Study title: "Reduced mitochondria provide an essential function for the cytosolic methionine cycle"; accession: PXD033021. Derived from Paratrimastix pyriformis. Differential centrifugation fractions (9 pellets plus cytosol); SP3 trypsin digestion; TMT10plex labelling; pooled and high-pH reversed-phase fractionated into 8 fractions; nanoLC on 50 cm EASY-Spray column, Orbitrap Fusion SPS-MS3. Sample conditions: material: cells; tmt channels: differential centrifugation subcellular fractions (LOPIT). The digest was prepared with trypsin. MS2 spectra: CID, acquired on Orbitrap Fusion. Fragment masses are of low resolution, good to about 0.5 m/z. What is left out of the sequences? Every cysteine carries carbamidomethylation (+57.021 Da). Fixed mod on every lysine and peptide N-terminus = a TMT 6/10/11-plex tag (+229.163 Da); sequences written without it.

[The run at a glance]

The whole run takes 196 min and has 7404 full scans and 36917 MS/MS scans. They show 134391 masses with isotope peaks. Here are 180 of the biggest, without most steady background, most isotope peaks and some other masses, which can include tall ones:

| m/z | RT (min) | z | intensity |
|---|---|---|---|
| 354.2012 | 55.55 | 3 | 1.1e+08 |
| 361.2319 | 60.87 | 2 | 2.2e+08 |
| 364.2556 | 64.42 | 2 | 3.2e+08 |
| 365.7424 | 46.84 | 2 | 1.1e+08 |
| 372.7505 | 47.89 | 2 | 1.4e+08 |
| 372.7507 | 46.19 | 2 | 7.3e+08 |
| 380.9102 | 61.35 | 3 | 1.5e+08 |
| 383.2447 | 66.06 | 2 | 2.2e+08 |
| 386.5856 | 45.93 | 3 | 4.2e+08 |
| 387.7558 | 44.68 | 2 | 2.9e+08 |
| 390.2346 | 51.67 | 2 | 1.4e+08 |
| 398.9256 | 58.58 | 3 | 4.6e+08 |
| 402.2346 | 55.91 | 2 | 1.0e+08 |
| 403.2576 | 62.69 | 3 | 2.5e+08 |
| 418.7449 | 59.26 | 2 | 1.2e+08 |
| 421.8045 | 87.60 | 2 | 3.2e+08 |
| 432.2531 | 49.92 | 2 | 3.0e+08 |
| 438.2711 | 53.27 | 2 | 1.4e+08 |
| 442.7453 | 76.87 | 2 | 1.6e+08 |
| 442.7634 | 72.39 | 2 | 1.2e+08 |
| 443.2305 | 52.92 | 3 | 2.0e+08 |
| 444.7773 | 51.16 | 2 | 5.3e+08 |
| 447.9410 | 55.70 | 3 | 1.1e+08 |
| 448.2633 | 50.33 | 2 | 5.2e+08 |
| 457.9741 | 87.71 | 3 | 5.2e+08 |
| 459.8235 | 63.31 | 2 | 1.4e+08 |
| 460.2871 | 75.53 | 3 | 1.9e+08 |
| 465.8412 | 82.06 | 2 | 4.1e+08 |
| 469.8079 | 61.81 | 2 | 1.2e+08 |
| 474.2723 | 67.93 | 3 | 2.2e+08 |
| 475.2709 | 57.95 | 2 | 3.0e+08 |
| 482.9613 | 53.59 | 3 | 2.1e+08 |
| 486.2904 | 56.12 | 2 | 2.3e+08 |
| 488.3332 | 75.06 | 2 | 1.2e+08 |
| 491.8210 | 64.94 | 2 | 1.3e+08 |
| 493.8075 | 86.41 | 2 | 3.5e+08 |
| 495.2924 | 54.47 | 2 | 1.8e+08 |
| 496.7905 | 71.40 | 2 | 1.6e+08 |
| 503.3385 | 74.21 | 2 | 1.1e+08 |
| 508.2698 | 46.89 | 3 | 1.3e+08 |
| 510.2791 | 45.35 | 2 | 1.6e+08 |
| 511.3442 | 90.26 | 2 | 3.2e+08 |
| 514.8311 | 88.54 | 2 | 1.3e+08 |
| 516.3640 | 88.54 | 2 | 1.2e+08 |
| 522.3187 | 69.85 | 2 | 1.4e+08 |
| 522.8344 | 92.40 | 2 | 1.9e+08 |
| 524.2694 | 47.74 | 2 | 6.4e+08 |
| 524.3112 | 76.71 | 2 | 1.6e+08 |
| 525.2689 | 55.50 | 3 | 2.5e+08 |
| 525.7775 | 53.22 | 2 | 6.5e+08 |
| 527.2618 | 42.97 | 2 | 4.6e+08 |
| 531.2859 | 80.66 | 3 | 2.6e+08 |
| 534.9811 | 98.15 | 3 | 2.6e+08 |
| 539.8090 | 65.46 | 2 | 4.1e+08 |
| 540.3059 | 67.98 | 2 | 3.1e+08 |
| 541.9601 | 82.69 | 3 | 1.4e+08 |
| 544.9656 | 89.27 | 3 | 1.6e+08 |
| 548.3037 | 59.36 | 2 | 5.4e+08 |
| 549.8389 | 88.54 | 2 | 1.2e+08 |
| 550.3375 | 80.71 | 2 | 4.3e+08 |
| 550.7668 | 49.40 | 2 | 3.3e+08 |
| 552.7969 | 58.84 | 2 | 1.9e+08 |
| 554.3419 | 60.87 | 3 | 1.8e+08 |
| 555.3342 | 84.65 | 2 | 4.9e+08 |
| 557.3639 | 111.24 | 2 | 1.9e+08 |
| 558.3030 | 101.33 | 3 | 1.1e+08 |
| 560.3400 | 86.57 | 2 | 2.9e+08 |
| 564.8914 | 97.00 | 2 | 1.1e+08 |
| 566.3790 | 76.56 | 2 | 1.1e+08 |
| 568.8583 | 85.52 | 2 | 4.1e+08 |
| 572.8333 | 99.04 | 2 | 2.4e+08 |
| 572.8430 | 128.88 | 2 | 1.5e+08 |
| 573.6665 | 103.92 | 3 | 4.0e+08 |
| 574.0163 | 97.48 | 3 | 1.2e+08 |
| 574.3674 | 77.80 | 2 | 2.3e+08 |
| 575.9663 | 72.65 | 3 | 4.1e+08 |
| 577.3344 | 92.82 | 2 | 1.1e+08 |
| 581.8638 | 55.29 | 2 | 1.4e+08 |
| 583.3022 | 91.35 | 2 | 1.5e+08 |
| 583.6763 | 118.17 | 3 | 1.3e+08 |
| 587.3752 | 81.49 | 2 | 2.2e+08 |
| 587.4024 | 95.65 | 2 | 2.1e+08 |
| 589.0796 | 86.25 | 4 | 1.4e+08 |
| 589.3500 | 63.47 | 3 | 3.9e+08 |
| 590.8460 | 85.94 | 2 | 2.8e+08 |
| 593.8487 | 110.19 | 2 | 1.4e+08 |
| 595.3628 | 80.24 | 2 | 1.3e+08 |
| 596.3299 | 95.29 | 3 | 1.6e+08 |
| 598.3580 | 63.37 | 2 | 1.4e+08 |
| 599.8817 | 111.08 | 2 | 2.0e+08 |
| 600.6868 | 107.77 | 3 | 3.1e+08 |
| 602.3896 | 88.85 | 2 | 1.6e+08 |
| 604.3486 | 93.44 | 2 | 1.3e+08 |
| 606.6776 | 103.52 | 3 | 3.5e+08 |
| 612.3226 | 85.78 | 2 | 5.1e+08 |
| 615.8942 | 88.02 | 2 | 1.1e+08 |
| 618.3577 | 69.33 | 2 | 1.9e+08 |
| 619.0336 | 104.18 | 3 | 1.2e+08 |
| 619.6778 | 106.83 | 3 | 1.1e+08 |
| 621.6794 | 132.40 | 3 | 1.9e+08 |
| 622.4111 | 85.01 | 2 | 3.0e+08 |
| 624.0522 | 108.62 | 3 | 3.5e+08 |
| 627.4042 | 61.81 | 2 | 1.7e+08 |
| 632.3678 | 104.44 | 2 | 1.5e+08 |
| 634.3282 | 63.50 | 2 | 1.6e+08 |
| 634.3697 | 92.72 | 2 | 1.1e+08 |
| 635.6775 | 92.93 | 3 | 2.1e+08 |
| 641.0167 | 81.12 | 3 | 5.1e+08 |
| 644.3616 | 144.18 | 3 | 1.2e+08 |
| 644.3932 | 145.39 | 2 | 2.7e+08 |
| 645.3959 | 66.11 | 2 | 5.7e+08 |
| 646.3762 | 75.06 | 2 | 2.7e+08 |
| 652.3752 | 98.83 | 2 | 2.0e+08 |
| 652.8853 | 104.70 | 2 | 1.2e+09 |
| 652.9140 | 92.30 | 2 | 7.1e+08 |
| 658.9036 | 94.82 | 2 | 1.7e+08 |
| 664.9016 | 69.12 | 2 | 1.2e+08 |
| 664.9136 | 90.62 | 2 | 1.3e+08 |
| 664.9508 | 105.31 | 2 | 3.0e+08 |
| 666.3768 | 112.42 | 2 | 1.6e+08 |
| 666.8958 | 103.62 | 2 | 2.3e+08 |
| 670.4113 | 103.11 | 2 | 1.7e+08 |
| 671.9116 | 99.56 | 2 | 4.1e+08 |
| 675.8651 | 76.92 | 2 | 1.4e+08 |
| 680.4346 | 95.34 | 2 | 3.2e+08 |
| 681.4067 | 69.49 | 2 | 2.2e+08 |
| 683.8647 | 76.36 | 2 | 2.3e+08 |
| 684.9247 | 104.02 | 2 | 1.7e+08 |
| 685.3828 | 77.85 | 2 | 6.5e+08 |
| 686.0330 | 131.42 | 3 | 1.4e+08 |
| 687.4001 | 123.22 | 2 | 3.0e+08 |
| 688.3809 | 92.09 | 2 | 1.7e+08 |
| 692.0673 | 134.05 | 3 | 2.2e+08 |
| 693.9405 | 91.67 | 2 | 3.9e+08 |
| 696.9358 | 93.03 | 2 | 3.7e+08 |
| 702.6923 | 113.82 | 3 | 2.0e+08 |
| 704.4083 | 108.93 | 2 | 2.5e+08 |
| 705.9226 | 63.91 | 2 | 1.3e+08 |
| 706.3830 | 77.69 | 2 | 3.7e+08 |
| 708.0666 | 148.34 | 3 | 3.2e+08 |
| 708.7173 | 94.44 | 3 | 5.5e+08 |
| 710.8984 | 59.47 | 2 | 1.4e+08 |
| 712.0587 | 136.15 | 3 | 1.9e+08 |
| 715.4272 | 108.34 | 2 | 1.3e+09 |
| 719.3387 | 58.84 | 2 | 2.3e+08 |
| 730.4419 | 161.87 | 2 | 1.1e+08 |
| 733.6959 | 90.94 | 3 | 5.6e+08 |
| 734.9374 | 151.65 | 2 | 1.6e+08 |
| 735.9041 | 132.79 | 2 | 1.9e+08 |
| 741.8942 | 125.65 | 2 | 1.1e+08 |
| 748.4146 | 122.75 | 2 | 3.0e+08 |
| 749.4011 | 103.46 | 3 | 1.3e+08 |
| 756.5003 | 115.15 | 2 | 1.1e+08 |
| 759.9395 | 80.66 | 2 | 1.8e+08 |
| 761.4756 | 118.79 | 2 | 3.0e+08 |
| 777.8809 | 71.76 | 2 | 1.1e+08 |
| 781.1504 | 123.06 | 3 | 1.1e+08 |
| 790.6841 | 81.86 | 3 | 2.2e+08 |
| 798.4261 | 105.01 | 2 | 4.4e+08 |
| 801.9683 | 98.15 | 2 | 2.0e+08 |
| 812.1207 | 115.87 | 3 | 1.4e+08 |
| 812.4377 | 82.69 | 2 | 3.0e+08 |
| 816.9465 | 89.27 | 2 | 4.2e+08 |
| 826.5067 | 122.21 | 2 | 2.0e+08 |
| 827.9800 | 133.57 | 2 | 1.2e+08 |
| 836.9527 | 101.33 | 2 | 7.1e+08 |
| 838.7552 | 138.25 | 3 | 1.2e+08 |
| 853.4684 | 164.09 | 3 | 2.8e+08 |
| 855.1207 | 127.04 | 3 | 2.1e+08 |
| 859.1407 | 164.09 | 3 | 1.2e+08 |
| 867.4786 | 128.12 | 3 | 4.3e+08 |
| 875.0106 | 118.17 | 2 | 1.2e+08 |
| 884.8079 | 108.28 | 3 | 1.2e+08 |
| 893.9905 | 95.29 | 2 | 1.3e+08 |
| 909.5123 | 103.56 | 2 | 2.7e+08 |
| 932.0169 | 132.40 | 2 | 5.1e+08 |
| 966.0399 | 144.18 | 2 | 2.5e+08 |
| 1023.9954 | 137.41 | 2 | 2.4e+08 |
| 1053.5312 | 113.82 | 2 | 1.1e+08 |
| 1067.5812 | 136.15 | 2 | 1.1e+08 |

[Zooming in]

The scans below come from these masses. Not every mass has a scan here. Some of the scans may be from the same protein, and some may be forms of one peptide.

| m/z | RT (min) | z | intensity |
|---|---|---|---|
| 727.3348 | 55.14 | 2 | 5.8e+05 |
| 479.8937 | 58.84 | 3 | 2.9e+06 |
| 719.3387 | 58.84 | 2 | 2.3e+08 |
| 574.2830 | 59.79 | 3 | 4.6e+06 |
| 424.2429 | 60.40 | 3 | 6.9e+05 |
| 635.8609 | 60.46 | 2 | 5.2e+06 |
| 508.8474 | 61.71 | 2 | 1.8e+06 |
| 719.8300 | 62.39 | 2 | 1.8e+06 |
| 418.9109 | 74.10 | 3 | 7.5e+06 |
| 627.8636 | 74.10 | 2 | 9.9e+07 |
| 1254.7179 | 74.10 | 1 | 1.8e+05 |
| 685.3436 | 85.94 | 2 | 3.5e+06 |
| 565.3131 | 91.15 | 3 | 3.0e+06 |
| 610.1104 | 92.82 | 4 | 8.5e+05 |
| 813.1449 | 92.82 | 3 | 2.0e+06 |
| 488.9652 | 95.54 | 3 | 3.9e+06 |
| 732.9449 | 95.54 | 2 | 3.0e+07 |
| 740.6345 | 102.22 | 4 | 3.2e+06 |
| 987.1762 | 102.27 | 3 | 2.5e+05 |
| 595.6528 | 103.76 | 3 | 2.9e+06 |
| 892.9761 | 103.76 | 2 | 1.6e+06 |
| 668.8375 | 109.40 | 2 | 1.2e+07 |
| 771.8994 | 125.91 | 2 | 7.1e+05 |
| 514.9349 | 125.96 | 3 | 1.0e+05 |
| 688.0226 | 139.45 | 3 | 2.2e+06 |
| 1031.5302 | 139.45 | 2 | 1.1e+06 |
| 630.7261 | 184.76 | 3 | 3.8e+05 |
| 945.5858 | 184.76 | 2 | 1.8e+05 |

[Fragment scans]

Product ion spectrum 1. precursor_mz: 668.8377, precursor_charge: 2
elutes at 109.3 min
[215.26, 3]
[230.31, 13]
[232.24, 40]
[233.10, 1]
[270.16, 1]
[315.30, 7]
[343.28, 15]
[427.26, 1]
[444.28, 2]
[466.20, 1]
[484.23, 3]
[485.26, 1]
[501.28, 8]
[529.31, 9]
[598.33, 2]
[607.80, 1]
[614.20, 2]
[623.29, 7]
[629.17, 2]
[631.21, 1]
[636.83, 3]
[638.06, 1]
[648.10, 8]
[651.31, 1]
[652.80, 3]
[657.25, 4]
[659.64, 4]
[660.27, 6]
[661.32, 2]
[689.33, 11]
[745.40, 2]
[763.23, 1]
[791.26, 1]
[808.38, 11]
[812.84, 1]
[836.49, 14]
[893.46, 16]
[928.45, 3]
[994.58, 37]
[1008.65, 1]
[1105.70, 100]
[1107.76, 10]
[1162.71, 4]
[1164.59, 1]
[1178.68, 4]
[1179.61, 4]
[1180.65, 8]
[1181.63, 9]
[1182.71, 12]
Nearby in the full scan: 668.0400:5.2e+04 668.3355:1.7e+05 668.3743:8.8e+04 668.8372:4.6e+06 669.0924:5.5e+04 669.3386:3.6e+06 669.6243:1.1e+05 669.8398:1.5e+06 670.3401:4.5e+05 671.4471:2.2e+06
Leading candidate: IWCFGPDGR
Match confidence: 0.99
Ion assignments:
[215.26, 3] (y2-NH3)
[230.31, 13] (?)
[232.24, 40] (y2)
[233.10, 1] (?)
[270.16, 1] (?)
[315.30, 7] (a1)
[343.28, 15] (b1)
[427.26, 1] (?)
[444.28, 2] (?)
[466.20, 1] (?)
[484.23, 3] (y5-NH3)
[485.26, 1] (y5-NH3 isotope)
[501.28, 8] (?)
[529.31, 9] (b2)
[598.33, 2] (?)
[607.80, 1] (?)
[614.20, 2] (?)
[623.29, 7] (?)
[629.17, 2] (?)
[631.21, 1] (?)
[636.83, 3] (?)
[638.06, 1] (?)
[648.10, 8] (y6)
[651.31, 1] (?)
[652.80, 3] (?)
[657.25, 4] (?)
[659.64, 4] (?)
[660.27, 6] (?)
[661.32, 2] (?)
[689.33, 11] (b3)
[745.40, 2] (?)
[763.23, 1] (?)
[791.26, 1] (?)
[808.38, 11] (y7)
[812.84, 1] (?)
[836.49, 14] (b4)
[893.46, 16] (b5)
[928.45, 3] (?)
[994.58, 37] (y8)
[1008.65, 1] (?)
[1105.70, 100] (b7)
[1107.76, 10] (?)
[1162.71, 4] (b8)
[1164.59, 1] (?)
[1178.68, 4] (?)
[1179.61, 4] (?)
[1180.65, 8] (?)
[1181.63, 9] (?)
[1182.71, 12] (?)

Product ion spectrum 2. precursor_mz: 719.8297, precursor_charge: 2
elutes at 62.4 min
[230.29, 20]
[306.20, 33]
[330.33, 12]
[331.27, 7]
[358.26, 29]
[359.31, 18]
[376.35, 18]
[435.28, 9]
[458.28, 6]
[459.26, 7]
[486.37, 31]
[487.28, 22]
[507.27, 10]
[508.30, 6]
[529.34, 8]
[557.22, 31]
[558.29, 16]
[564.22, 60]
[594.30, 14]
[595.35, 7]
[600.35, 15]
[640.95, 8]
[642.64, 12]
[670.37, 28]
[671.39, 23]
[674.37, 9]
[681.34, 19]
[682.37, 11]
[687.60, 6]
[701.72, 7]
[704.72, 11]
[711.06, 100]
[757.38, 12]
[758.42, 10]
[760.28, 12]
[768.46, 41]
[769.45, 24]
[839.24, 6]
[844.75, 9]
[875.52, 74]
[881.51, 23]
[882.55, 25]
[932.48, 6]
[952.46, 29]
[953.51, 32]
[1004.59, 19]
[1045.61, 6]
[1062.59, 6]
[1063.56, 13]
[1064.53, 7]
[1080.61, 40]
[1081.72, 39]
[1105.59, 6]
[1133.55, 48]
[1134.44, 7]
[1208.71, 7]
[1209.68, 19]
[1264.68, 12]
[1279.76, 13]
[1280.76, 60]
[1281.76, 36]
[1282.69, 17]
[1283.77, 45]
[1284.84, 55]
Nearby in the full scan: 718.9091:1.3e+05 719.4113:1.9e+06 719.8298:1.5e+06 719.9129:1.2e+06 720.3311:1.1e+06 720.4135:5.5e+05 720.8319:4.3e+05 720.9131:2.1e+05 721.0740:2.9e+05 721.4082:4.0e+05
Leading candidate: EGALCDEQ[Deamidated]MR
Match confidence: 0.99
Ion assignments:
[230.29, 20] (?)
[306.20, 33] (y2)
[330.33, 12] (?)
[331.27, 7] (?)
[358.26, 29] (?)
[359.31, 18] (?)
[376.35, 18] (?)
[435.28, 9] (y3)
[458.28, 6] (?)
[459.26, 7] (a3)
[486.37, 31] (?)
[487.28, 22] (b3)
[507.27, 10] (?)
[508.30, 6] (?)
[529.34, 8] (?)
[557.22, 31] (?)
[558.29, 16] (?)
[564.22, 60] (y4)
[594.30, 14] (?)
[595.35, 7] (?)
[600.35, 15] (b4)
[640.95, 8] (?)
[642.64, 12] (?)
[670.37, 28] (?)
[671.39, 23] (?)
[674.37, 9] (?)
[681.34, 19] (?)
[682.37, 11] (?)
[687.60, 6] (?)
[701.72, 7] (?)
[704.72, 11] (?)
[711.06, 100] (precursor-H2O(2+))
[757.38, 12] (?)
[758.42, 10] (?)
[760.28, 12] (b5)
[768.46, 41] (?)
[769.45, 24] (?)
[839.24, 6] (y6)
[844.75, 9] (?)
[875.52, 74] (b6)
[881.51, 23] (?)
[882.55, 25] (?)
[932.48, 6] (?)
[952.46, 29] (y7)
[953.51, 32] (?)
[1004.59, 19] (b7)
[1045.61, 6] (?)
[1062.59, 6] (y9-H2O)
[1063.56, 13] (?)
[1064.53, 7] (?)
[1080.61, 40] (y9)
[1081.72, 39] (?)
[1105.59, 6] (a8)
[1133.55, 48] (b8)
[1134.44, 7] (b8 isotope)
[1208.71, 7] (?)
[1209.68, 19] (?)
[1264.68, 12] (b9)
[1279.76, 13] (?)
[1280.76, 60] (?)
[1281.76, 36] (?)
[1282.69, 17] (?)
[1283.77, 45] (?)
[1284.84, 55] (?)

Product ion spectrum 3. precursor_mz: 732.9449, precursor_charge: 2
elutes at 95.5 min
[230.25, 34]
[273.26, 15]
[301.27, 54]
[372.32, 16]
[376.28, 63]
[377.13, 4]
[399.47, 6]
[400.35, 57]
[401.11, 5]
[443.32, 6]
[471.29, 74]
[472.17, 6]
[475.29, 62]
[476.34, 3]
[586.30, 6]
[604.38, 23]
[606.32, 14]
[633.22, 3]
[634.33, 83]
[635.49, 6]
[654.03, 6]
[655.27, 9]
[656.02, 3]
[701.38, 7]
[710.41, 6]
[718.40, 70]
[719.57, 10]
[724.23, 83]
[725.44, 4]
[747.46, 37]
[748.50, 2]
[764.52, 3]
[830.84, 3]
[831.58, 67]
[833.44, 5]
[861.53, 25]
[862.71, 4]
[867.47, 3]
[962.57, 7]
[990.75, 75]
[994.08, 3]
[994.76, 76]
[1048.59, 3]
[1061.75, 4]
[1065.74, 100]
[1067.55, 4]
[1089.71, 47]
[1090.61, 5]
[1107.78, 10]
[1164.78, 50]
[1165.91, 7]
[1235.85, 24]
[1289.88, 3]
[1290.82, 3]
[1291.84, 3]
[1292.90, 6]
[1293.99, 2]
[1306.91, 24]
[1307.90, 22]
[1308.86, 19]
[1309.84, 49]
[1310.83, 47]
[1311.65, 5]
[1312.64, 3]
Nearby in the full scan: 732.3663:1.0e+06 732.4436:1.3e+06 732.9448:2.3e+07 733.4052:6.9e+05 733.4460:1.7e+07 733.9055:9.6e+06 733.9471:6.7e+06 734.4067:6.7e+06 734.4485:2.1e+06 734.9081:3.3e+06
Leading candidate: AVAYLNEVK
Match confidence: 0.99
Ion assignments:
[230.25, 34] (?)
[273.26, 15] (a1)
[301.27, 54] (b1)
[372.32, 16] (a2)
[376.28, 63] (y1)
[377.13, 4] (y1 isotope)
[399.47, 6] (?)
[400.35, 57] (b2)
[401.11, 5] (?)
[443.32, 6] (a3)
[471.29, 74] (b3)
[472.17, 6] (b3 isotope)
[475.29, 62] (y2)
[476.34, 3] (y2 isotope)
[586.30, 6] (y3-H2O)
[604.38, 23] (y3)
[606.32, 14] (a4)
[633.22, 3] (?)
[634.33, 83] (b4)
[635.49, 6] (b4 isotope)
[654.03, 6] (?)
[655.27, 9] (?)
[656.02, 3] (?)
[701.38, 7] (y4-NH3)
[710.41, 6] (?)
[718.40, 70] (y4)
[719.57, 10] (y4 isotope)
[724.23, 83] (precursor-H2O(2+))
[725.44, 4] (?)
[747.46, 37] (b5)
[748.50, 2] (b5 isotope)
[764.52, 3] (?)
[830.84, 3] (?)
[831.58, 67] (y5)
[833.44, 5] (?)
[861.53, 25] (b6)
[862.71, 4] (b6 isotope)
[867.47, 3] (?)
[962.57, 7] (a7)
[990.75, 75] (b7)
[994.08, 3] (?)
[994.76, 76] (y6)
[1048.59, 3] (y7-NH3)
[1061.75, 4] (a8)
[1065.74, 100] (y7)
[1067.55, 4] (?)
[1089.71, 47] (b8)
[1090.61, 5] (b8 isotope)
[1107.78, 10] (?)
[1164.78, 50] (y8)
[1165.91, 7] (y8 isotope)
[1235.85, 24] (?)
[1289.88, 3] (?)
[1290.82, 3] (?)
[1291.84, 3] (?)
[1292.90, 6] (?)
[1293.99, 2] (?)
[1306.91, 24] (?)
[1307.90, 22] (?)
[1308.86, 19] (?)
[1309.84, 49] (?)
[1310.83, 47] (?)
[1311.65, 5] (?)
[1312.64, 3] (?)

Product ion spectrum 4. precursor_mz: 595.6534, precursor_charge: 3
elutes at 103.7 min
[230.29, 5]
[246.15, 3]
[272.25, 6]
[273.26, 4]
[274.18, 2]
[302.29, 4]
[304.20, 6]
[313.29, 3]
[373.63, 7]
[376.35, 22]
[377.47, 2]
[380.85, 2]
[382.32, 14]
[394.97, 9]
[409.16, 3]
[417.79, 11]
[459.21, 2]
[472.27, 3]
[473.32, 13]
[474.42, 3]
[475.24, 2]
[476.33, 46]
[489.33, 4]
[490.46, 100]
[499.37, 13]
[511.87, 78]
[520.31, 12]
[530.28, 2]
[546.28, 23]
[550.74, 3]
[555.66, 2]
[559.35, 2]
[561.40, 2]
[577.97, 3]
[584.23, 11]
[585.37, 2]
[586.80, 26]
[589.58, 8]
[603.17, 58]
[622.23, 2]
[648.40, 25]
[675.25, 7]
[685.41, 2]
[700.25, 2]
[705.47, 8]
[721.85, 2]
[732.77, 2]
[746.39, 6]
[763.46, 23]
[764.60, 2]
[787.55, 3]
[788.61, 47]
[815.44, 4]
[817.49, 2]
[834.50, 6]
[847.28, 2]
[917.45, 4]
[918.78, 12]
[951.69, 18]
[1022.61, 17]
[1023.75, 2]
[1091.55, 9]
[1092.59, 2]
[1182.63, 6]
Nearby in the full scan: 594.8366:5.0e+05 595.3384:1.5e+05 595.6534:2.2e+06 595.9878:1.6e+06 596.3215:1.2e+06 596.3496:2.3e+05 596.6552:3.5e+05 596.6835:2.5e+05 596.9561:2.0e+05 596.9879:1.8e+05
Leading candidate: EAMGGIYACLNK
Match confidence: 0.99
Ion assignments:
[230.29, 5] (?)
[246.15, 3] (?)
[272.25, 6] (?)
[273.26, 4] (?)
[274.18, 2] (?)
[302.29, 4] (y3(2+))
[304.20, 6] (?)
[313.29, 3] (?)
[373.63, 7] (?)
[376.35, 22] (y1)
[377.47, 2] (y1 isotope)
[380.85, 2] (?)
[382.32, 14] (y4(2+))
[394.97, 9] (b6(2+))
[409.16, 3] (?)
[417.79, 11] (y5(2+))
[459.21, 2] (?)
[472.27, 3] (?)
[473.32, 13] (y2-NH3)
[474.42, 3] (y2-NH3 isotope)
[475.24, 2] (?)
[476.33, 46] (b7(2+))
[489.33, 4] (?)
[490.46, 100] (y2)
[499.37, 13] (y6(2+))
[511.87, 78] (b8(2+))
[520.31, 12] (?)
[530.28, 2] (?)
[546.28, 23] (?)
[550.74, 3] (?)
[555.66, 2] (?)
[559.35, 2] (?)
[561.40, 2] (b3)
[577.97, 3] (?)
[584.23, 11] (y8(2+))
[585.37, 2] (?)
[586.80, 26] (?)
[589.58, 8] (?)
[603.17, 58] (y3)
[622.23, 2] (?)
[648.40, 25] (b10(2+))
[675.25, 7] (b5)
[685.41, 2] (?)
[700.25, 2] (?)
[705.47, 8] (?)
[721.85, 2] (?)
[732.77, 2] (?)
[746.39, 6] (y4-NH3)
[763.46, 23] (y4)
[764.60, 2] (y4 isotope)
[787.55, 3] (?)
[788.61, 47] (b6)
[815.44, 4] (?)
[817.49, 2] (?)
[834.50, 6] (y5)
[847.28, 2] (?)
[917.45, 4] (?)
[918.78, 12] (?)
[951.69, 18] (b7)
[1022.61, 17] (b8)
[1023.75, 2] (b8 isotope)
[1091.55, 9] (?)
[1092.59, 2] (?)
[1182.63, 6] (b9)

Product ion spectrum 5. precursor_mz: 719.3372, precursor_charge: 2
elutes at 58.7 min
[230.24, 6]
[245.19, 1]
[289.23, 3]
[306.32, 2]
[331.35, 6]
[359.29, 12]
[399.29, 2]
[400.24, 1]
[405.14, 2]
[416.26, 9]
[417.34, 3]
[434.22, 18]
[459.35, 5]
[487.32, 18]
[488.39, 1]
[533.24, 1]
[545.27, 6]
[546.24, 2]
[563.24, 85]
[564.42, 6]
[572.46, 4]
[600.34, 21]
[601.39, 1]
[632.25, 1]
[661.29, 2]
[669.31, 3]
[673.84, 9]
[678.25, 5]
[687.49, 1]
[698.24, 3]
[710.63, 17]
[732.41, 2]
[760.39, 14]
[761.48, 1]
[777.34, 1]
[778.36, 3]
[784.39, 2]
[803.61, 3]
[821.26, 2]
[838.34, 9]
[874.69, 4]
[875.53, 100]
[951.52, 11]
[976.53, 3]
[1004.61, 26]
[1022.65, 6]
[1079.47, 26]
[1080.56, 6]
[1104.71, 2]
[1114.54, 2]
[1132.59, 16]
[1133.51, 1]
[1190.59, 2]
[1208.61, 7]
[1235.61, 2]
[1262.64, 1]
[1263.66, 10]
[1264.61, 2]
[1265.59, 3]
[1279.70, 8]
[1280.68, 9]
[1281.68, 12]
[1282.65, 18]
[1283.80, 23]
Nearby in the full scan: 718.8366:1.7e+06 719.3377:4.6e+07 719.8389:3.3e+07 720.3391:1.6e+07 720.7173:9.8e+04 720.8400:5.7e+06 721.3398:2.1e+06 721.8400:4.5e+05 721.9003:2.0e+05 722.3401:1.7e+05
Compared with scan 2, this peptide measures about 0.98 Da lighter. Shared peaks include scan 2's b3, b4, b5, b6 and b7.
Leading candidate: EGALCDEQMR
Match confidence: 0.99
Ion assignments:
[230.24, 6] (?)
[245.19, 1] (?)
[289.23, 3] (y2-NH3)
[306.32, 2] (?)
[331.35, 6] (a1)
[359.29, 12] (b1)
[399.29, 2] (?)
[400.24, 1] (?)
[405.14, 2] (?)
[416.26, 9] (b2)
[417.34, 3] (b2 isotope)
[434.22, 18] (y3)
[459.35, 5] (a3)
[487.32, 18] (b3)
[488.39, 1] (b3 isotope)
[533.24, 1] (?)
[545.27, 6] (y4-H2O)
[546.24, 2] (?)
[563.24, 85] (y4)
[564.42, 6] (y4 isotope)
[572.46, 4] (a4)
[600.34, 21] (b4)
[601.39, 1] (b4 isotope)
[632.25, 1] (?)
[661.29, 2] (y5-NH3)
[669.31, 3] (?)
[673.84, 9] (?)
[678.25, 5] (y5)
[687.49, 1] (?)
[698.24, 3] (?)
[710.63, 17] (precursor-H2O(2+))
[732.41, 2] (a5)
[760.39, 14] (b5)
[761.48, 1] (b5 isotope)
[777.34, 1] (?)
[778.36, 3] (?)
[784.39, 2] (?)
[803.61, 3] (?)
[821.26, 2] (?)
[838.34, 9] (y6)
[874.69, 4] (?)
[875.53, 100] (b6)
[951.52, 11] (y7)
[976.53, 3] (a7)
[1004.61, 26] (b7)
[1022.65, 6] (?)
[1079.47, 26] (y9)
[1080.56, 6] (y9 isotope)
[1104.71, 2] (?)
[1114.54, 2] (b8-H2O)
[1132.59, 16] (b8)
[1133.51, 1] (b8 isotope)
[1190.59, 2] (?)
[1208.61, 7] (?)
[1235.61, 2] (?)
[1262.64, 1] (?)
[1263.66, 10] (b9)
[1264.61, 2] (b9 isotope)
[1265.59, 3] (?)
[1279.70, 8] (?)
[1280.68, 9] (?)
[1281.68, 12] (?)
[1282.65, 18] (?)
[1283.80, 23] (?)

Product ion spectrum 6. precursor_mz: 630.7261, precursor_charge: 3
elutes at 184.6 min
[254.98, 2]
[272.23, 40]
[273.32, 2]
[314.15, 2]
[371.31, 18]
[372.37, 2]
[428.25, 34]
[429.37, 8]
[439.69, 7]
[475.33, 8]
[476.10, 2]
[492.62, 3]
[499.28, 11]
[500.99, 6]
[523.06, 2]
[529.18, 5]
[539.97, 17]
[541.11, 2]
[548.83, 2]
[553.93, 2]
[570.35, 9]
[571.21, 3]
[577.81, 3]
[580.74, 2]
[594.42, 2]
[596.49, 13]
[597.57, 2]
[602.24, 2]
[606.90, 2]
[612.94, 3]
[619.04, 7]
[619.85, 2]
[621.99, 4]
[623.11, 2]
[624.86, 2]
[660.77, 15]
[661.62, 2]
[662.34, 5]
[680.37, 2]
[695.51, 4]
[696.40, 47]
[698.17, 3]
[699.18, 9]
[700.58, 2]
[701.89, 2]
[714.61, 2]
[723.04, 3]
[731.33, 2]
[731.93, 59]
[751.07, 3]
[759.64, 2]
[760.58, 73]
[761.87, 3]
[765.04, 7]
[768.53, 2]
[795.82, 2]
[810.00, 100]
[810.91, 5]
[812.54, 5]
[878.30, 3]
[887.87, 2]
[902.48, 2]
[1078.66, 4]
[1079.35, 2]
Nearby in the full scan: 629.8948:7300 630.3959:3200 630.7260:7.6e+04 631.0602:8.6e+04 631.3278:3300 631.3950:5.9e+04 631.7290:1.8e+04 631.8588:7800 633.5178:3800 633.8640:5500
Leading candidate: LLPVILAELEAAGVPR
Match confidence: 0.99
Ion assignments:
[254.98, 2] (?)
[272.23, 40] (y2)
[273.32, 2] (?)
[314.15, 2] (?)
[371.31, 18] (y3)
[372.37, 2] (y3 isotope)
[428.25, 34] (y4)
[429.37, 8] (y4 isotope)
[439.69, 7] (?)
[475.33, 8] (?)
[476.10, 2] (?)
[492.62, 3] (?)
[499.28, 11] (y5)
[500.99, 6] (?)
[523.06, 2] (?)
[529.18, 5] (?)
[539.97, 17] (b8(2+))
[541.11, 2] (?)
[548.83, 2] (?)
[553.93, 2] (?)
[570.35, 9] (y6)
[571.21, 3] (y6 isotope)
[577.81, 3] (?)
[580.74, 2] (?)
[594.42, 2] (?)
[596.49, 13] (b9(2+))
[597.57, 2] (?)
[602.24, 2] (?)
[606.90, 2] (?)
[612.94, 3] (?)
[619.04, 7] (?)
[619.85, 2] (?)
[621.99, 4] (?)
[623.11, 2] (?)
[624.86, 2] (?)
[660.77, 15] (?)
[661.62, 2] (?)
[662.34, 5] (?)
[680.37, 2] (?)
[695.51, 4] (?)
[696.40, 47] (b11(2+))
[698.17, 3] (?)
[699.18, 9] (y7)
[700.58, 2] (?)
[701.89, 2] (?)
[714.61, 2] (?)
[723.04, 3] (?)
[731.33, 2] (?)
[731.93, 59] (b12(2+))
[751.07, 3] (?)
[759.64, 2] (?)
[760.58, 73] (b13(2+))
[761.87, 3] (?)
[765.04, 7] (?)
[768.53, 2] (?)
[795.82, 2] (?)
[810.00, 100] (b14(2+))
[810.91, 5] (?)
[812.54, 5] (y8)
[878.30, 3] (?)
[887.87, 2] (?)
[902.48, 2] (?)
[1078.66, 4] (b8)
[1079.35, 2] (?)

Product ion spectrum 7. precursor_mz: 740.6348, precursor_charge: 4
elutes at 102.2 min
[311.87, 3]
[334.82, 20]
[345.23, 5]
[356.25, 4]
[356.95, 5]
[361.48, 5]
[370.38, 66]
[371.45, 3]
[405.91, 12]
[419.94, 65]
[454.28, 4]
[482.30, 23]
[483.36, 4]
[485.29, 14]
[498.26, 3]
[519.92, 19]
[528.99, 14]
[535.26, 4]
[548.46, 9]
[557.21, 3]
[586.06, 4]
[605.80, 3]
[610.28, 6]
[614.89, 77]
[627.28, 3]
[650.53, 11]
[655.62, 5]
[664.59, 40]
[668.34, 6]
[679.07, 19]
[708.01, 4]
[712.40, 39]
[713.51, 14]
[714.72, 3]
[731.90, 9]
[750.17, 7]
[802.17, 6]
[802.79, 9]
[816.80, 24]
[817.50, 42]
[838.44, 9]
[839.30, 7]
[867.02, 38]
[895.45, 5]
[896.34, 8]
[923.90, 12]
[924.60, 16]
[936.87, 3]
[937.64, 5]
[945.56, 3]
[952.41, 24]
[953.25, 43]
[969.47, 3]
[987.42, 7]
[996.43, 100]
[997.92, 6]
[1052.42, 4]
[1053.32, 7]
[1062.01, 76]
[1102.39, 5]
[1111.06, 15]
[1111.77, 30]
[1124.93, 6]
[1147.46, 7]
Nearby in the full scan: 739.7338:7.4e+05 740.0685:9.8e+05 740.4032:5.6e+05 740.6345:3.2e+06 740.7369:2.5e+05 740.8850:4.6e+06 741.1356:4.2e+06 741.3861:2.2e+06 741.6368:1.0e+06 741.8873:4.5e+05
Leading candidate: DHWAVMSGDVFEEGTKPNQVVR
Match confidence: 0.99
Ion assignments:
[311.87, 3] (?)
[334.82, 20] (b3(2+))
[345.23, 5] (b1)
[356.25, 4] (y3-NH3)
[356.95, 5] (?)
[361.48, 5] (?)
[370.38, 66] (b4(2+))
[371.45, 3] (?)
[405.91, 12] (?)
[419.94, 65] (b5(2+))
[454.28, 4] (a2)
[482.30, 23] (b2)
[483.36, 4] (?)
[485.29, 14] (b6(2+))
[498.26, 3] (?)
[519.92, 19] (?)
[528.99, 14] (b7(2+))
[535.26, 4] (?)
[548.46, 9] (?)
[557.21, 3] (?)
[586.06, 4] (?)
[605.80, 3] (?)
[610.28, 6] (?)
[614.89, 77] (b9(2+))
[627.28, 3] (?)
[650.53, 11] (?)
[655.62, 5] (?)
[664.59, 40] (y16(3+) or b10(2+))
[668.34, 6] (b3)
[679.07, 19] (y10(2+))
[708.01, 4] (?)
[712.40, 39] (y6)
[713.51, 14] (y6 isotope)
[714.72, 3] (?)
[731.90, 9] (?)
[750.17, 7] (?)
[802.17, 6] (?)
[802.79, 9] (b12(2+))
[816.80, 24] (y12(2+))
[817.50, 42] (?)
[838.44, 9] (b5)
[839.30, 7] (?)
[867.02, 38] (?)
[895.45, 5] (b14(2+))
[896.34, 8] (?)
[923.90, 12] (y14(2+))
[924.60, 16] (?)
[936.87, 3] (?)
[937.64, 5] (?)
[945.56, 3] (?)
[952.41, 24] (y15(2+))
[953.25, 43] (?)
[969.47, 3] (b6)
[987.42, 7] (?)
[996.43, 100] (y16(2+))
[997.92, 6] (?)
[1052.42, 4] (?)
[1053.32, 7] (?)
[1062.01, 76] (y17(2+))
[1102.39, 5] (?)
[1111.06, 15] (y18(2+))
[1111.77, 30] (?)
[1124.93, 6] (?)
[1147.46, 7] (?)

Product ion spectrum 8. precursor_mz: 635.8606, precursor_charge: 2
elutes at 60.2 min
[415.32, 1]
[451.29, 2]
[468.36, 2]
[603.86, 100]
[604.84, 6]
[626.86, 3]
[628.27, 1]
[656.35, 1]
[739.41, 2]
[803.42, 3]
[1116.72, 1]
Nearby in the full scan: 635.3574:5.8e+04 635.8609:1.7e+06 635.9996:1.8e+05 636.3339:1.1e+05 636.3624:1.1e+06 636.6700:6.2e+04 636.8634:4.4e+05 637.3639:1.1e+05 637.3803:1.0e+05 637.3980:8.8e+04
Leading candidate: GAGQIM[Oxidation]PPVR
Match confidence: 0.90
Ion assignments:
[415.32, 1] (b3)
[451.29, 2] (y4-NH3)
[468.36, 2] (y4)
[603.86, 100] (?)
[604.84, 6] (?)
[626.86, 3] (precursor-H2O(2+))
[628.27, 1] (?)
[656.35, 1] (b5)
[739.41, 2] (?)
[803.42, 3] (b6)
[1116.72, 1] (?)

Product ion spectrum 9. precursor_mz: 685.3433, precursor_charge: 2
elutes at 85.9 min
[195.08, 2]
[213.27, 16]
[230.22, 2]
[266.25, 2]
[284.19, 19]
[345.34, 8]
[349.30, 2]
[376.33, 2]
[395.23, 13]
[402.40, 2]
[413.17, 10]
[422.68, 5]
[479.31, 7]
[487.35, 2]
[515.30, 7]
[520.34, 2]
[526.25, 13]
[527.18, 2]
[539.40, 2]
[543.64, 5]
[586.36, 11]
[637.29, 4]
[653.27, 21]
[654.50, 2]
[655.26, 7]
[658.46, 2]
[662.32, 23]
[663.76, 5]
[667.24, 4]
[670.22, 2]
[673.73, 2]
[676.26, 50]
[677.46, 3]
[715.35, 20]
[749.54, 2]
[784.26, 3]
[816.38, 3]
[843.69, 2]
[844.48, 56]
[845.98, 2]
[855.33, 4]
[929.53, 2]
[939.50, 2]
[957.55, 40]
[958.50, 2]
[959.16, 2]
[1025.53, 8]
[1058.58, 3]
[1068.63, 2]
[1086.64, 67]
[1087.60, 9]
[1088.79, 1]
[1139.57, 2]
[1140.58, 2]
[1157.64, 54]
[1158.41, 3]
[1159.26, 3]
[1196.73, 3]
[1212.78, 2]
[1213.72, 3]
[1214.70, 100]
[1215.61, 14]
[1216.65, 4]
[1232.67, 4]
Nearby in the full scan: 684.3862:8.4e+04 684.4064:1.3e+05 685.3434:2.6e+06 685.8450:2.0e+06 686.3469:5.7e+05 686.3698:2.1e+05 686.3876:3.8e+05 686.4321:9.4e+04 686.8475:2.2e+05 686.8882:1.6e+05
Leading candidate: DGLAEEIEAGH
Match confidence: 0.99
Ion assignments:
[195.08, 2] (?)
[213.27, 16] (y2)
[230.22, 2] (?)
[266.25, 2] (?)
[284.19, 19] (y3)
[345.34, 8] (b1)
[349.30, 2] (?)
[376.33, 2] (?)
[395.23, 13] (y4-H2O)
[402.40, 2] (?)
[413.17, 10] (y4)
[422.68, 5] (?)
[479.31, 7] (?)
[487.35, 2] (a3)
[515.30, 7] (b3)
[520.34, 2] (?)
[526.25, 13] (y5)
[527.18, 2] (y5 isotope)
[539.40, 2] (?)
[543.64, 5] (?)
[586.36, 11] (b4)
[637.29, 4] (y6-H2O)
[653.27, 21] (?)
[654.50, 2] (?)
[655.26, 7] (y6)
[658.46, 2] (?)
[662.32, 23] (?)
[663.76, 5] (?)
[667.24, 4] (?)
[670.22, 2] (?)
[673.73, 2] (?)
[676.26, 50] (precursor-H2O(2+))
[677.46, 3] (?)
[715.35, 20] (b5)
[749.54, 2] (?)
[784.26, 3] (y7)
[816.38, 3] (a6)
[843.69, 2] (?)
[844.48, 56] (b6)
[845.98, 2] (?)
[855.33, 4] (y8)
[929.53, 2] (a7)
[939.50, 2] (b7-H2O)
[957.55, 40] (b7)
[958.50, 2] (b7 isotope)
[959.16, 2] (?)
[1025.53, 8] (y10)
[1058.58, 3] (a8)
[1068.63, 2] (b8-H2O)
[1086.64, 67] (b8)
[1087.60, 9] (b8 isotope)
[1088.79, 1] (?)
[1139.57, 2] (b9-H2O)
[1140.58, 2] (?)
[1157.64, 54] (b9)
[1158.41, 3] (?)
[1159.26, 3] (?)
[1196.73, 3] (b10-H2O)
[1212.78, 2] (?)
[1213.72, 3] (?)
[1214.70, 100] (b10)
[1215.61, 14] (b10 isotope)
[1216.65, 4] (?)
[1232.67, 4] (?)

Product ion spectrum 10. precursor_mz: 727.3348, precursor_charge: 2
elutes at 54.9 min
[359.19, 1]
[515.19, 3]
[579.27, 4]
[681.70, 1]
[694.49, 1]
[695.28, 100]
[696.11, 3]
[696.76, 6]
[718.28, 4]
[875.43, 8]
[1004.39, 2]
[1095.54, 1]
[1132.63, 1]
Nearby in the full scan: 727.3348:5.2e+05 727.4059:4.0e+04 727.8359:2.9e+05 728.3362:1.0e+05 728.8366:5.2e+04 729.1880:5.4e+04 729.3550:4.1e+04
Against scan 5, this peptide measures about 16.00 Da heavier. Recurring here: that scan's b1, b6, b7 and b8. Shifted by that mass: that scan's y4 to 579.27.
Leading candidate: EGALCDEQM[Oxidation]R
Match confidence: 0.90
Ion assignments:
[359.19, 1] (b1)
[515.19, 3] (?)
[579.27, 4] (y4)
[681.70, 1] (?)
[694.49, 1] (?)
[695.28, 100] (?)
[696.11, 3] (?)
[696.76, 6] (?)
[718.28, 4] (precursor-H2O(2+))
[875.43, 8] (b6)
[1004.39, 2] (b7)
[1095.54, 1] (?)
[1132.63, 1] (b8)

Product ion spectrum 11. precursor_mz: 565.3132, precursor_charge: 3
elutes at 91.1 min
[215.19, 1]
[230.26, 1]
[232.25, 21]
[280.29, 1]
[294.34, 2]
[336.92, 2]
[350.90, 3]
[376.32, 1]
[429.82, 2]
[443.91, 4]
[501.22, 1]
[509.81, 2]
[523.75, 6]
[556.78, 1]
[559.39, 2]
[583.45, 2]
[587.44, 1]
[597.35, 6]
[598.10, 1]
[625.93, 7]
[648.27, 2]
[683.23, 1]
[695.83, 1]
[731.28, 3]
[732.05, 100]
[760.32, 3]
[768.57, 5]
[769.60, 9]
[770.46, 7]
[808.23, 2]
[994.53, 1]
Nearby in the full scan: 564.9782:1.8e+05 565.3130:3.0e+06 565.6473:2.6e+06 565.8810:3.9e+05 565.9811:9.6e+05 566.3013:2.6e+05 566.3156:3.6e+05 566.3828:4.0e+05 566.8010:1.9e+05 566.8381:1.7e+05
Relative to scan 1, this peptide measures about 357.26 Da heavier. Recurring here: scan 1's y2, y6 and y7.
Leading candidate: KIWCFGPDGR
Match confidence: 0.99
Ion assignments:
[215.19, 1] (?)
[230.26, 1] (?)
[232.25, 21] (y2)
[280.29, 1] (?)
[294.34, 2] (b1(2+))
[336.92, 2] (?)
[350.90, 3] (b2(2+))
[376.32, 1] (?)
[429.82, 2] (?)
[443.91, 4] (?)
[501.22, 1] (y5)
[509.81, 2] (?)
[523.75, 6] (b4(2+))
[556.78, 1] (?)
[559.39, 2] (?)
[583.45, 2] (?)
[587.44, 1] (b1)
[597.35, 6] (b5(2+))
[598.10, 1] (?)
[625.93, 7] (b6(2+))
[648.27, 2] (y6)
[683.23, 1] (?)
[695.83, 1] (?)
[731.28, 3] (?)
[732.05, 100] (b8(2+))
[760.32, 3] (b9(2+))
[768.57, 5] (?)
[769.60, 9] (?)
[770.46, 7] (?)
[808.23, 2] (y7)
[994.53, 1] (?)

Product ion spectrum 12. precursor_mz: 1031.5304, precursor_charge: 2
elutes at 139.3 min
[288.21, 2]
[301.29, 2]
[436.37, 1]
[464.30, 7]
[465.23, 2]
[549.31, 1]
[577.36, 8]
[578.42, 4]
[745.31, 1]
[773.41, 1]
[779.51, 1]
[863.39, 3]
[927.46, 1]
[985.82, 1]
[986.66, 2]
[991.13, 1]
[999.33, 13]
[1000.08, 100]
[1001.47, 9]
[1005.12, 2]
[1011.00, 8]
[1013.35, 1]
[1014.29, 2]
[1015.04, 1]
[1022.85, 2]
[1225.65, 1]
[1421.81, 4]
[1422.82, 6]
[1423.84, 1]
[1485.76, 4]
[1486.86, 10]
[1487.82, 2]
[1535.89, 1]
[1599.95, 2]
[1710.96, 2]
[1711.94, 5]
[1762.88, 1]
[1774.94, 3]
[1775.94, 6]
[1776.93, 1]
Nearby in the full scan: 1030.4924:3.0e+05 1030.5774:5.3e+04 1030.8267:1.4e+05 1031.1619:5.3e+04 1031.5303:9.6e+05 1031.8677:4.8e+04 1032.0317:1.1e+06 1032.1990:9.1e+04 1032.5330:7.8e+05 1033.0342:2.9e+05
Leading candidate: AYLPVM[Oxidation]ESFGFTADLR
Match confidence: 0.90
Ion assignments:
[288.21, 2] (y2)
[301.29, 2] (b1)
[436.37, 1] (a2)
[464.30, 7] (b2)
[465.23, 2] (b2 isotope)
[549.31, 1] (?)
[577.36, 8] (b3)
[578.42, 4] (b3 isotope)
[745.31, 1] (?)
[773.41, 1] (?)
[779.51, 1] (y7)
[863.39, 3] (?)
[927.46, 1] (?)
[985.82, 1] (?)
[986.66, 2] (?)
[991.13, 1] (?)
[999.33, 13] (?)
[1000.08, 100] (?)
[1001.47, 9] (?)
[1005.12, 2] (?)
[1011.00, 8] (?)
[1013.35, 1] (?)
[1014.29, 2] (?)
[1015.04, 1] (?)
[1022.85, 2] (?)
[1225.65, 1] (?)
[1421.81, 4] (?)
[1422.82, 6] (?)
[1423.84, 1] (?)
[1485.76, 4] (y13)
[1486.86, 10] (?)
[1487.82, 2] (?)
[1535.89, 1] (?)
[1599.95, 2] (?)
[1710.96, 2] (?)
[1711.94, 5] (?)
[1762.88, 1] (?)
[1774.94, 3] (b14)
[1775.94, 6] (?)
[1776.93, 1] (?)

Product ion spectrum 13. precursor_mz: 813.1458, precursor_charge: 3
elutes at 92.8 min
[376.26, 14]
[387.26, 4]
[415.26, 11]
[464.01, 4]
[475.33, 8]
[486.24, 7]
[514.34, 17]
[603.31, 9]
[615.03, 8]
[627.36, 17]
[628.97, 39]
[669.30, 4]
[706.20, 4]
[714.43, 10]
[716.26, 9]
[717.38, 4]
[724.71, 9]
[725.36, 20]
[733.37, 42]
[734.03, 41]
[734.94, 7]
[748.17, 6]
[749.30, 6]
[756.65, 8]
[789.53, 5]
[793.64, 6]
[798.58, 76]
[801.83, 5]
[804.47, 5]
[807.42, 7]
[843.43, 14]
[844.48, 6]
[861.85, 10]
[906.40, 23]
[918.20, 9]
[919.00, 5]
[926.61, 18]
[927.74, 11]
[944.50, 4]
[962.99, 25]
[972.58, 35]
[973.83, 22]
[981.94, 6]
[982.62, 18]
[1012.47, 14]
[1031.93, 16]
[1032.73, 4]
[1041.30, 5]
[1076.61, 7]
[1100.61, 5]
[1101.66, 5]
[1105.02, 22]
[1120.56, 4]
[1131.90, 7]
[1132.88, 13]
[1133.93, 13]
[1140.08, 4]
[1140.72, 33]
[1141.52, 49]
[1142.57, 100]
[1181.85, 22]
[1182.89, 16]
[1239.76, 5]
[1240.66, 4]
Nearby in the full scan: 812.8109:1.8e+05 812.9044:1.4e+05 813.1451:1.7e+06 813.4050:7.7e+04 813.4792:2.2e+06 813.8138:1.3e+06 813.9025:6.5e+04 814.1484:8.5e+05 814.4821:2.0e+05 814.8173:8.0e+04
Leading candidate: GQVISEEQRPGTPLLQVK
Match confidence: 0.99
Ion assignments:
[376.26, 14] (y1)
[387.26, 4] (a2)
[415.26, 11] (b2)
[464.01, 4] (?)
[475.33, 8] (y2)
[486.24, 7] (a3)
[514.34, 17] (b3)
[603.31, 9] (y3)
[615.03, 8] (?)
[627.36, 17] (b4)
[628.97, 39] (b9(2+))
[669.30, 4] (?)
[706.20, 4] (?)
[714.43, 10] (b5)
[716.26, 9] (?)
[717.38, 4] (?)
[724.71, 9] (?)
[725.36, 20] (?)
[733.37, 42] (y11(2+))
[734.03, 41] (?)
[734.94, 7] (?)
[748.17, 6] (?)
[749.30, 6] (?)
[756.65, 8] (b12(2+))
[789.53, 5] (?)
[793.64, 6] (?)
[798.58, 76] (?)
[801.83, 5] (?)
[804.47, 5] (?)
[807.42, 7] (?)
[843.43, 14] (b6)
[844.48, 6] (b6 isotope)
[861.85, 10] (?)
[906.40, 23] (y14(2+))
[918.20, 9] (b15(2+))
[919.00, 5] (?)
[926.61, 18] (y6)
[927.74, 11] (y6 isotope)
[944.50, 4] (a7)
[962.99, 25] (y15(2+))
[972.58, 35] (b7)
[973.83, 22] (?)
[981.94, 6] (b16(2+))
[982.62, 18] (?)
[1012.47, 14] (y16(2+))
[1031.93, 16] (b17(2+))
[1032.73, 4] (?)
[1041.30, 5] (?)
[1076.61, 7] (y17(2+))
[1100.61, 5] (b8)
[1101.66, 5] (?)
[1105.02, 22] (?)
[1120.56, 4] (?)
[1131.90, 7] (?)
[1132.88, 13] (?)
[1133.93, 13] (?)
[1140.08, 4] (?)
[1140.72, 33] (?)
[1141.52, 49] (?)
[1142.57, 100] (?)
[1181.85, 22] (y9)
[1182.89, 16] (y9 isotope)
[1239.76, 5] (?)
[1240.66, 4] (?)

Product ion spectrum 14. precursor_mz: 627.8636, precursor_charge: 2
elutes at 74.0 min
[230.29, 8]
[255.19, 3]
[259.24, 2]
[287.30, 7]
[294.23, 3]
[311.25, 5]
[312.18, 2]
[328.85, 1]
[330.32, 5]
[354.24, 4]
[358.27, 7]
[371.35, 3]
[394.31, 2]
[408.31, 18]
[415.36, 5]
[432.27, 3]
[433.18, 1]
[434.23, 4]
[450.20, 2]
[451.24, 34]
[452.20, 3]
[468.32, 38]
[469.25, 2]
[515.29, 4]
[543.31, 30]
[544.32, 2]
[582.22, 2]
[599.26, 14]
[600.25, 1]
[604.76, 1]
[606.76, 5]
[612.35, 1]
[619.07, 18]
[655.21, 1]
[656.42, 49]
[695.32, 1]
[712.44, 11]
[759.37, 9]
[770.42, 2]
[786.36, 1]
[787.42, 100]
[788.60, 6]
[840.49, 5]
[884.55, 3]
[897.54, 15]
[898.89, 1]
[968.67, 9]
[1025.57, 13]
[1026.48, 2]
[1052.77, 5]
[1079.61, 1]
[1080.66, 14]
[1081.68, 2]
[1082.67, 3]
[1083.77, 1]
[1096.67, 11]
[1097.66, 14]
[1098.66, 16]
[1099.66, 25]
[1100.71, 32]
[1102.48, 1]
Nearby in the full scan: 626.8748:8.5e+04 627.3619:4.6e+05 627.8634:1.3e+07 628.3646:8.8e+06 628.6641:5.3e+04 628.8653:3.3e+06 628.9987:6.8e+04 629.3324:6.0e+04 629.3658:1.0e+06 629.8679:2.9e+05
Against scan 8, the neutral mass is about 15.99 Da lighter. The peaks in common include that scan's b3, b5 and y4. Shifted by that mass: scan 8's b6 to 787.42.
Leading candidate: GAGQIMPPVR
Match confidence: 0.99
Ion assignments:
[230.29, 8] (?)
[255.19, 3] (?)
[259.24, 2] (a1)
[287.30, 7] (b1)
[294.23, 3] (?)
[311.25, 5] (?)
[312.18, 2] (?)
[328.85, 1] (?)
[330.32, 5] (a2)
[354.24, 4] (y3-NH3)
[358.27, 7] (b2)
[371.35, 3] (y3)
[394.31, 2] (?)
[408.31, 18] (?)
[415.36, 5] (b3)
[432.27, 3] (?)
[433.18, 1] (?)
[434.23, 4] (?)
[450.20, 2] (?)
[451.24, 34] (?)
[452.20, 3] (?)
[468.32, 38] (y4)
[469.25, 2] (y4 isotope)
[515.29, 4] (a4)
[543.31, 30] (b4)
[544.32, 2] (b4 isotope)
[582.22, 2] (?)
[599.26, 14] (y5)
[600.25, 1] (y5 isotope)
[604.76, 1] (?)
[606.76, 5] (?)
[612.35, 1] (?)
[619.07, 18] (precursor-H2O(2+))
[655.21, 1] (?)
[656.42, 49] (b5)
[695.32, 1] (?)
[712.44, 11] (y6)
[759.37, 9] (a6)
[770.42, 2] (?)
[786.36, 1] (?)
[787.42, 100] (b6)
[788.60, 6] (b6 isotope)
[840.49, 5] (y7)
[884.55, 3] (b7)
[897.54, 15] (y8)
[898.89, 1] (?)
[968.67, 9] (y9)
[1025.57, 13] (?)
[1026.48, 2] (?)
[1052.77, 5] (?)
[1079.61, 1] (?)
[1080.66, 14] (b9)
[1081.68, 2] (b9 isotope)
[1082.67, 3] (?)
[1083.77, 1] (?)
[1096.67, 11] (?)
[1097.66, 14] (?)
[1098.66, 16] (?)
[1099.66, 25] (?)
[1100.71, 32] (?)
[1102.48, 1] (?)

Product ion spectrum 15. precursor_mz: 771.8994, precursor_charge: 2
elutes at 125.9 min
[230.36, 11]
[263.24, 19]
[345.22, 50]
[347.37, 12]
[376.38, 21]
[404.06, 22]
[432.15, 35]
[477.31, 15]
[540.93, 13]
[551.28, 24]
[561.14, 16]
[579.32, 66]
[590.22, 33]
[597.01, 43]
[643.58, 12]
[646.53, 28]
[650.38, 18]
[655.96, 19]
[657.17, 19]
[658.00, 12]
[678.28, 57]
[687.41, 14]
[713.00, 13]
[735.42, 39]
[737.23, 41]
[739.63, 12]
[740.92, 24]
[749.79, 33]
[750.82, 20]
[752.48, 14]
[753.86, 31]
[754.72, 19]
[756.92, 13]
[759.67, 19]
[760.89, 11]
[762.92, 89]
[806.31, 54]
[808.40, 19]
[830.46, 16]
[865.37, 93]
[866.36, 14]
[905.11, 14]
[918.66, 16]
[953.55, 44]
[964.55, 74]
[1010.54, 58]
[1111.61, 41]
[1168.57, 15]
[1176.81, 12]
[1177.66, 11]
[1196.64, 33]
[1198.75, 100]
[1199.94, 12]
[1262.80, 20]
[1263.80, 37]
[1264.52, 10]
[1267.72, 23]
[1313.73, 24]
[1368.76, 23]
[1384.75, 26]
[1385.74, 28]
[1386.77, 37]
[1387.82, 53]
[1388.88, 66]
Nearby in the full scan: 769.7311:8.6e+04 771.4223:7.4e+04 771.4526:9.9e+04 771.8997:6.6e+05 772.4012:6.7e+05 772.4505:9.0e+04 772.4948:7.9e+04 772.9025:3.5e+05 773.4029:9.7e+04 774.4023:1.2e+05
Leading candidate: DSFVGAFGWATR
Match confidence: 0.99
Ion assignments:
[230.36, 11] (?)
[263.24, 19] (?)
[345.22, 50] (b1)
[347.37, 12] (y3)
[376.38, 21] (?)
[404.06, 22] (?)
[432.15, 35] (b2)
[477.31, 15] (?)
[540.93, 13] (?)
[551.28, 24] (a3)
[561.14, 16] (?)
[579.32, 66] (b3)
[590.22, 33] (y5)
[597.01, 43] (?)
[643.58, 12] (?)
[646.53, 28] (?)
[650.38, 18] (a4)
[655.96, 19] (?)
[657.17, 19] (?)
[658.00, 12] (?)
[678.28, 57] (b4)
[687.41, 14] (?)
[713.00, 13] (?)
[735.42, 39] (b5)
[737.23, 41] (y6)
[739.63, 12] (?)
[740.92, 24] (?)
[749.79, 33] (?)
[750.82, 20] (?)
[752.48, 14] (?)
[753.86, 31] (?)
[754.72, 19] (?)
[756.92, 13] (?)
[759.67, 19] (?)
[760.89, 11] (?)
[762.92, 89] (precursor-H2O(2+))
[806.31, 54] (b6)
[808.40, 19] (y7)
[830.46, 16] (?)
[865.37, 93] (y8)
[866.36, 14] (y8 isotope)
[905.11, 14] (?)
[918.66, 16] (?)
[953.55, 44] (b7)
[964.55, 74] (y9)
[1010.54, 58] (b8)
[1111.61, 41] (y10)
[1168.57, 15] (a9)
[1176.81, 12] (?)
[1177.66, 11] (?)
[1196.64, 33] (b9)
[1198.75, 100] (y11)
[1199.94, 12] (y11 isotope)
[1262.80, 20] (?)
[1263.80, 37] (?)
[1264.52, 10] (?)
[1267.72, 23] (b10)
[1313.73, 24] (?)
[1368.76, 23] (b11)
[1384.75, 26] (?)
[1385.74, 28] (?)
[1386.77, 37] (?)
[1387.82, 53] (?)
[1388.88, 66] (?)

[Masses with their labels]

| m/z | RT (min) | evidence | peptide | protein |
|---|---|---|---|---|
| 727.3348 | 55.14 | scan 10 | EGALCDEQM[Oxidation]R | Elongation factor 2 (A0ABQ8UCI6) |
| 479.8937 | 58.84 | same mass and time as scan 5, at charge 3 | EGALCDEQMR | Elongation factor 2 (A0ABQ8UCI6) |
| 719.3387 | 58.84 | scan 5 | EGALCDEQMR | Elongation factor 2 (A0ABQ8UCI6) |
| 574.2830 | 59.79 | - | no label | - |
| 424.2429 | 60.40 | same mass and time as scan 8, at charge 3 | GAGQIM[Oxidation]PPVR | Elongation factor 2 (A0ABQ8UCI6) |
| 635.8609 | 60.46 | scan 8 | GAGQIM[Oxidation]PPVR | Elongation factor 2 (A0ABQ8UCI6) |
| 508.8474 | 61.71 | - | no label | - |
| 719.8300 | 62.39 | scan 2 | EGALCDEQ[Deamidated]MR | Elongation factor 2 (A0ABQ8UCI6) |
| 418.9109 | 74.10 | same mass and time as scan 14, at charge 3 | GAGQIMPPVR | Elongation factor 2 (A0ABQ8UCI6) |
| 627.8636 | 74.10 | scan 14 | GAGQIMPPVR | Elongation factor 2 (A0ABQ8UCI6) |
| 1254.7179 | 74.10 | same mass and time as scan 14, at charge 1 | GAGQIMPPVR | Elongation factor 2 (A0ABQ8UCI6) |
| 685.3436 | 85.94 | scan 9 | DGLAEEIEAGH | Elongation factor 2 (A0ABQ8UCI6) |
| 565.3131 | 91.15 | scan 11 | KIWCFGPDGR | Elongation factor 2 (A0ABQ8UCI6) |
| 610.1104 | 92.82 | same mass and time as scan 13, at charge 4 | GQVISEEQRPGTPLLQVK | Elongation factor 2 (A0ABQ8UCI6) |
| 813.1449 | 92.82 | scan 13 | GQVISEEQRPGTPLLQVK | Elongation factor 2 (A0ABQ8UCI6) |
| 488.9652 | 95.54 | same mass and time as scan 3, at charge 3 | AVAYLNEVK | Elongation factor 2 (A0ABQ8UCI6) |
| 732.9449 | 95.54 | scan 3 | AVAYLNEVK | Elongation factor 2 (A0ABQ8UCI6) |
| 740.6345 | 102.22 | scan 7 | DHWAVMSGDVFEEGTKPNQVVR | Elongation factor 2 (A0ABQ8UCI6) |
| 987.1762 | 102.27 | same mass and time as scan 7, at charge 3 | DHWAVMSGDVFEEGTKPNQVVR | Elongation factor 2 (A0ABQ8UCI6) |
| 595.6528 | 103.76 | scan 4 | EAMGGIYACLNK | Elongation factor 2 (A0ABQ8UCI6) |
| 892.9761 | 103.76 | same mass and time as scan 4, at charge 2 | EAMGGIYACLNK | Elongation factor 2 (A0ABQ8UCI6) |
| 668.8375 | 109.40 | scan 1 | IWCFGPDGR | Elongation factor 2 (A0ABQ8UCI6) |
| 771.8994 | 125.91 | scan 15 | DSFVGAFGWATR | Elongation factor 2 (A0ABQ8UCI6) |
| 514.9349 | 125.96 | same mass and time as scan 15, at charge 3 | DSFVGAFGWATR | Elongation factor 2 (A0ABQ8UCI6) |
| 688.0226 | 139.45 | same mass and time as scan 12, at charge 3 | AYLPVM[Oxidation]ESFGFTADLR | Elongation factor 2 (A0ABQ8UCI6) |
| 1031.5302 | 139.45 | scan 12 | AYLPVM[Oxidation]ESFGFTADLR | Elongation factor 2 (A0ABQ8UCI6) |
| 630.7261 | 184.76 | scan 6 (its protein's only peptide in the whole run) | LLPVILAELEAAGVPR | Nickel-dependent lactate racemase (A0ABQ8UAL0) (rests on one peptide) |
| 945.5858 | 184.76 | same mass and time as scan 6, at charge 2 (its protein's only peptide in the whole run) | LLPVILAELEAAGVPR | Nickel-dependent lactate racemase (A0ABQ8UAL0) (rests on one peptide) |

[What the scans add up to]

- Scans 1, 2, 3, 4, 5, 7, 8, 9, 10, 11, 12, 13, 14 and 15: 11 peptides of Elongation factor 2 (PAPYR_8680, A0ABQ8UCI6). These scans cover residues 655-665, 692-701, 712-742, 761-770, 798-809, 812-845 and 859-880 of its 902 residues.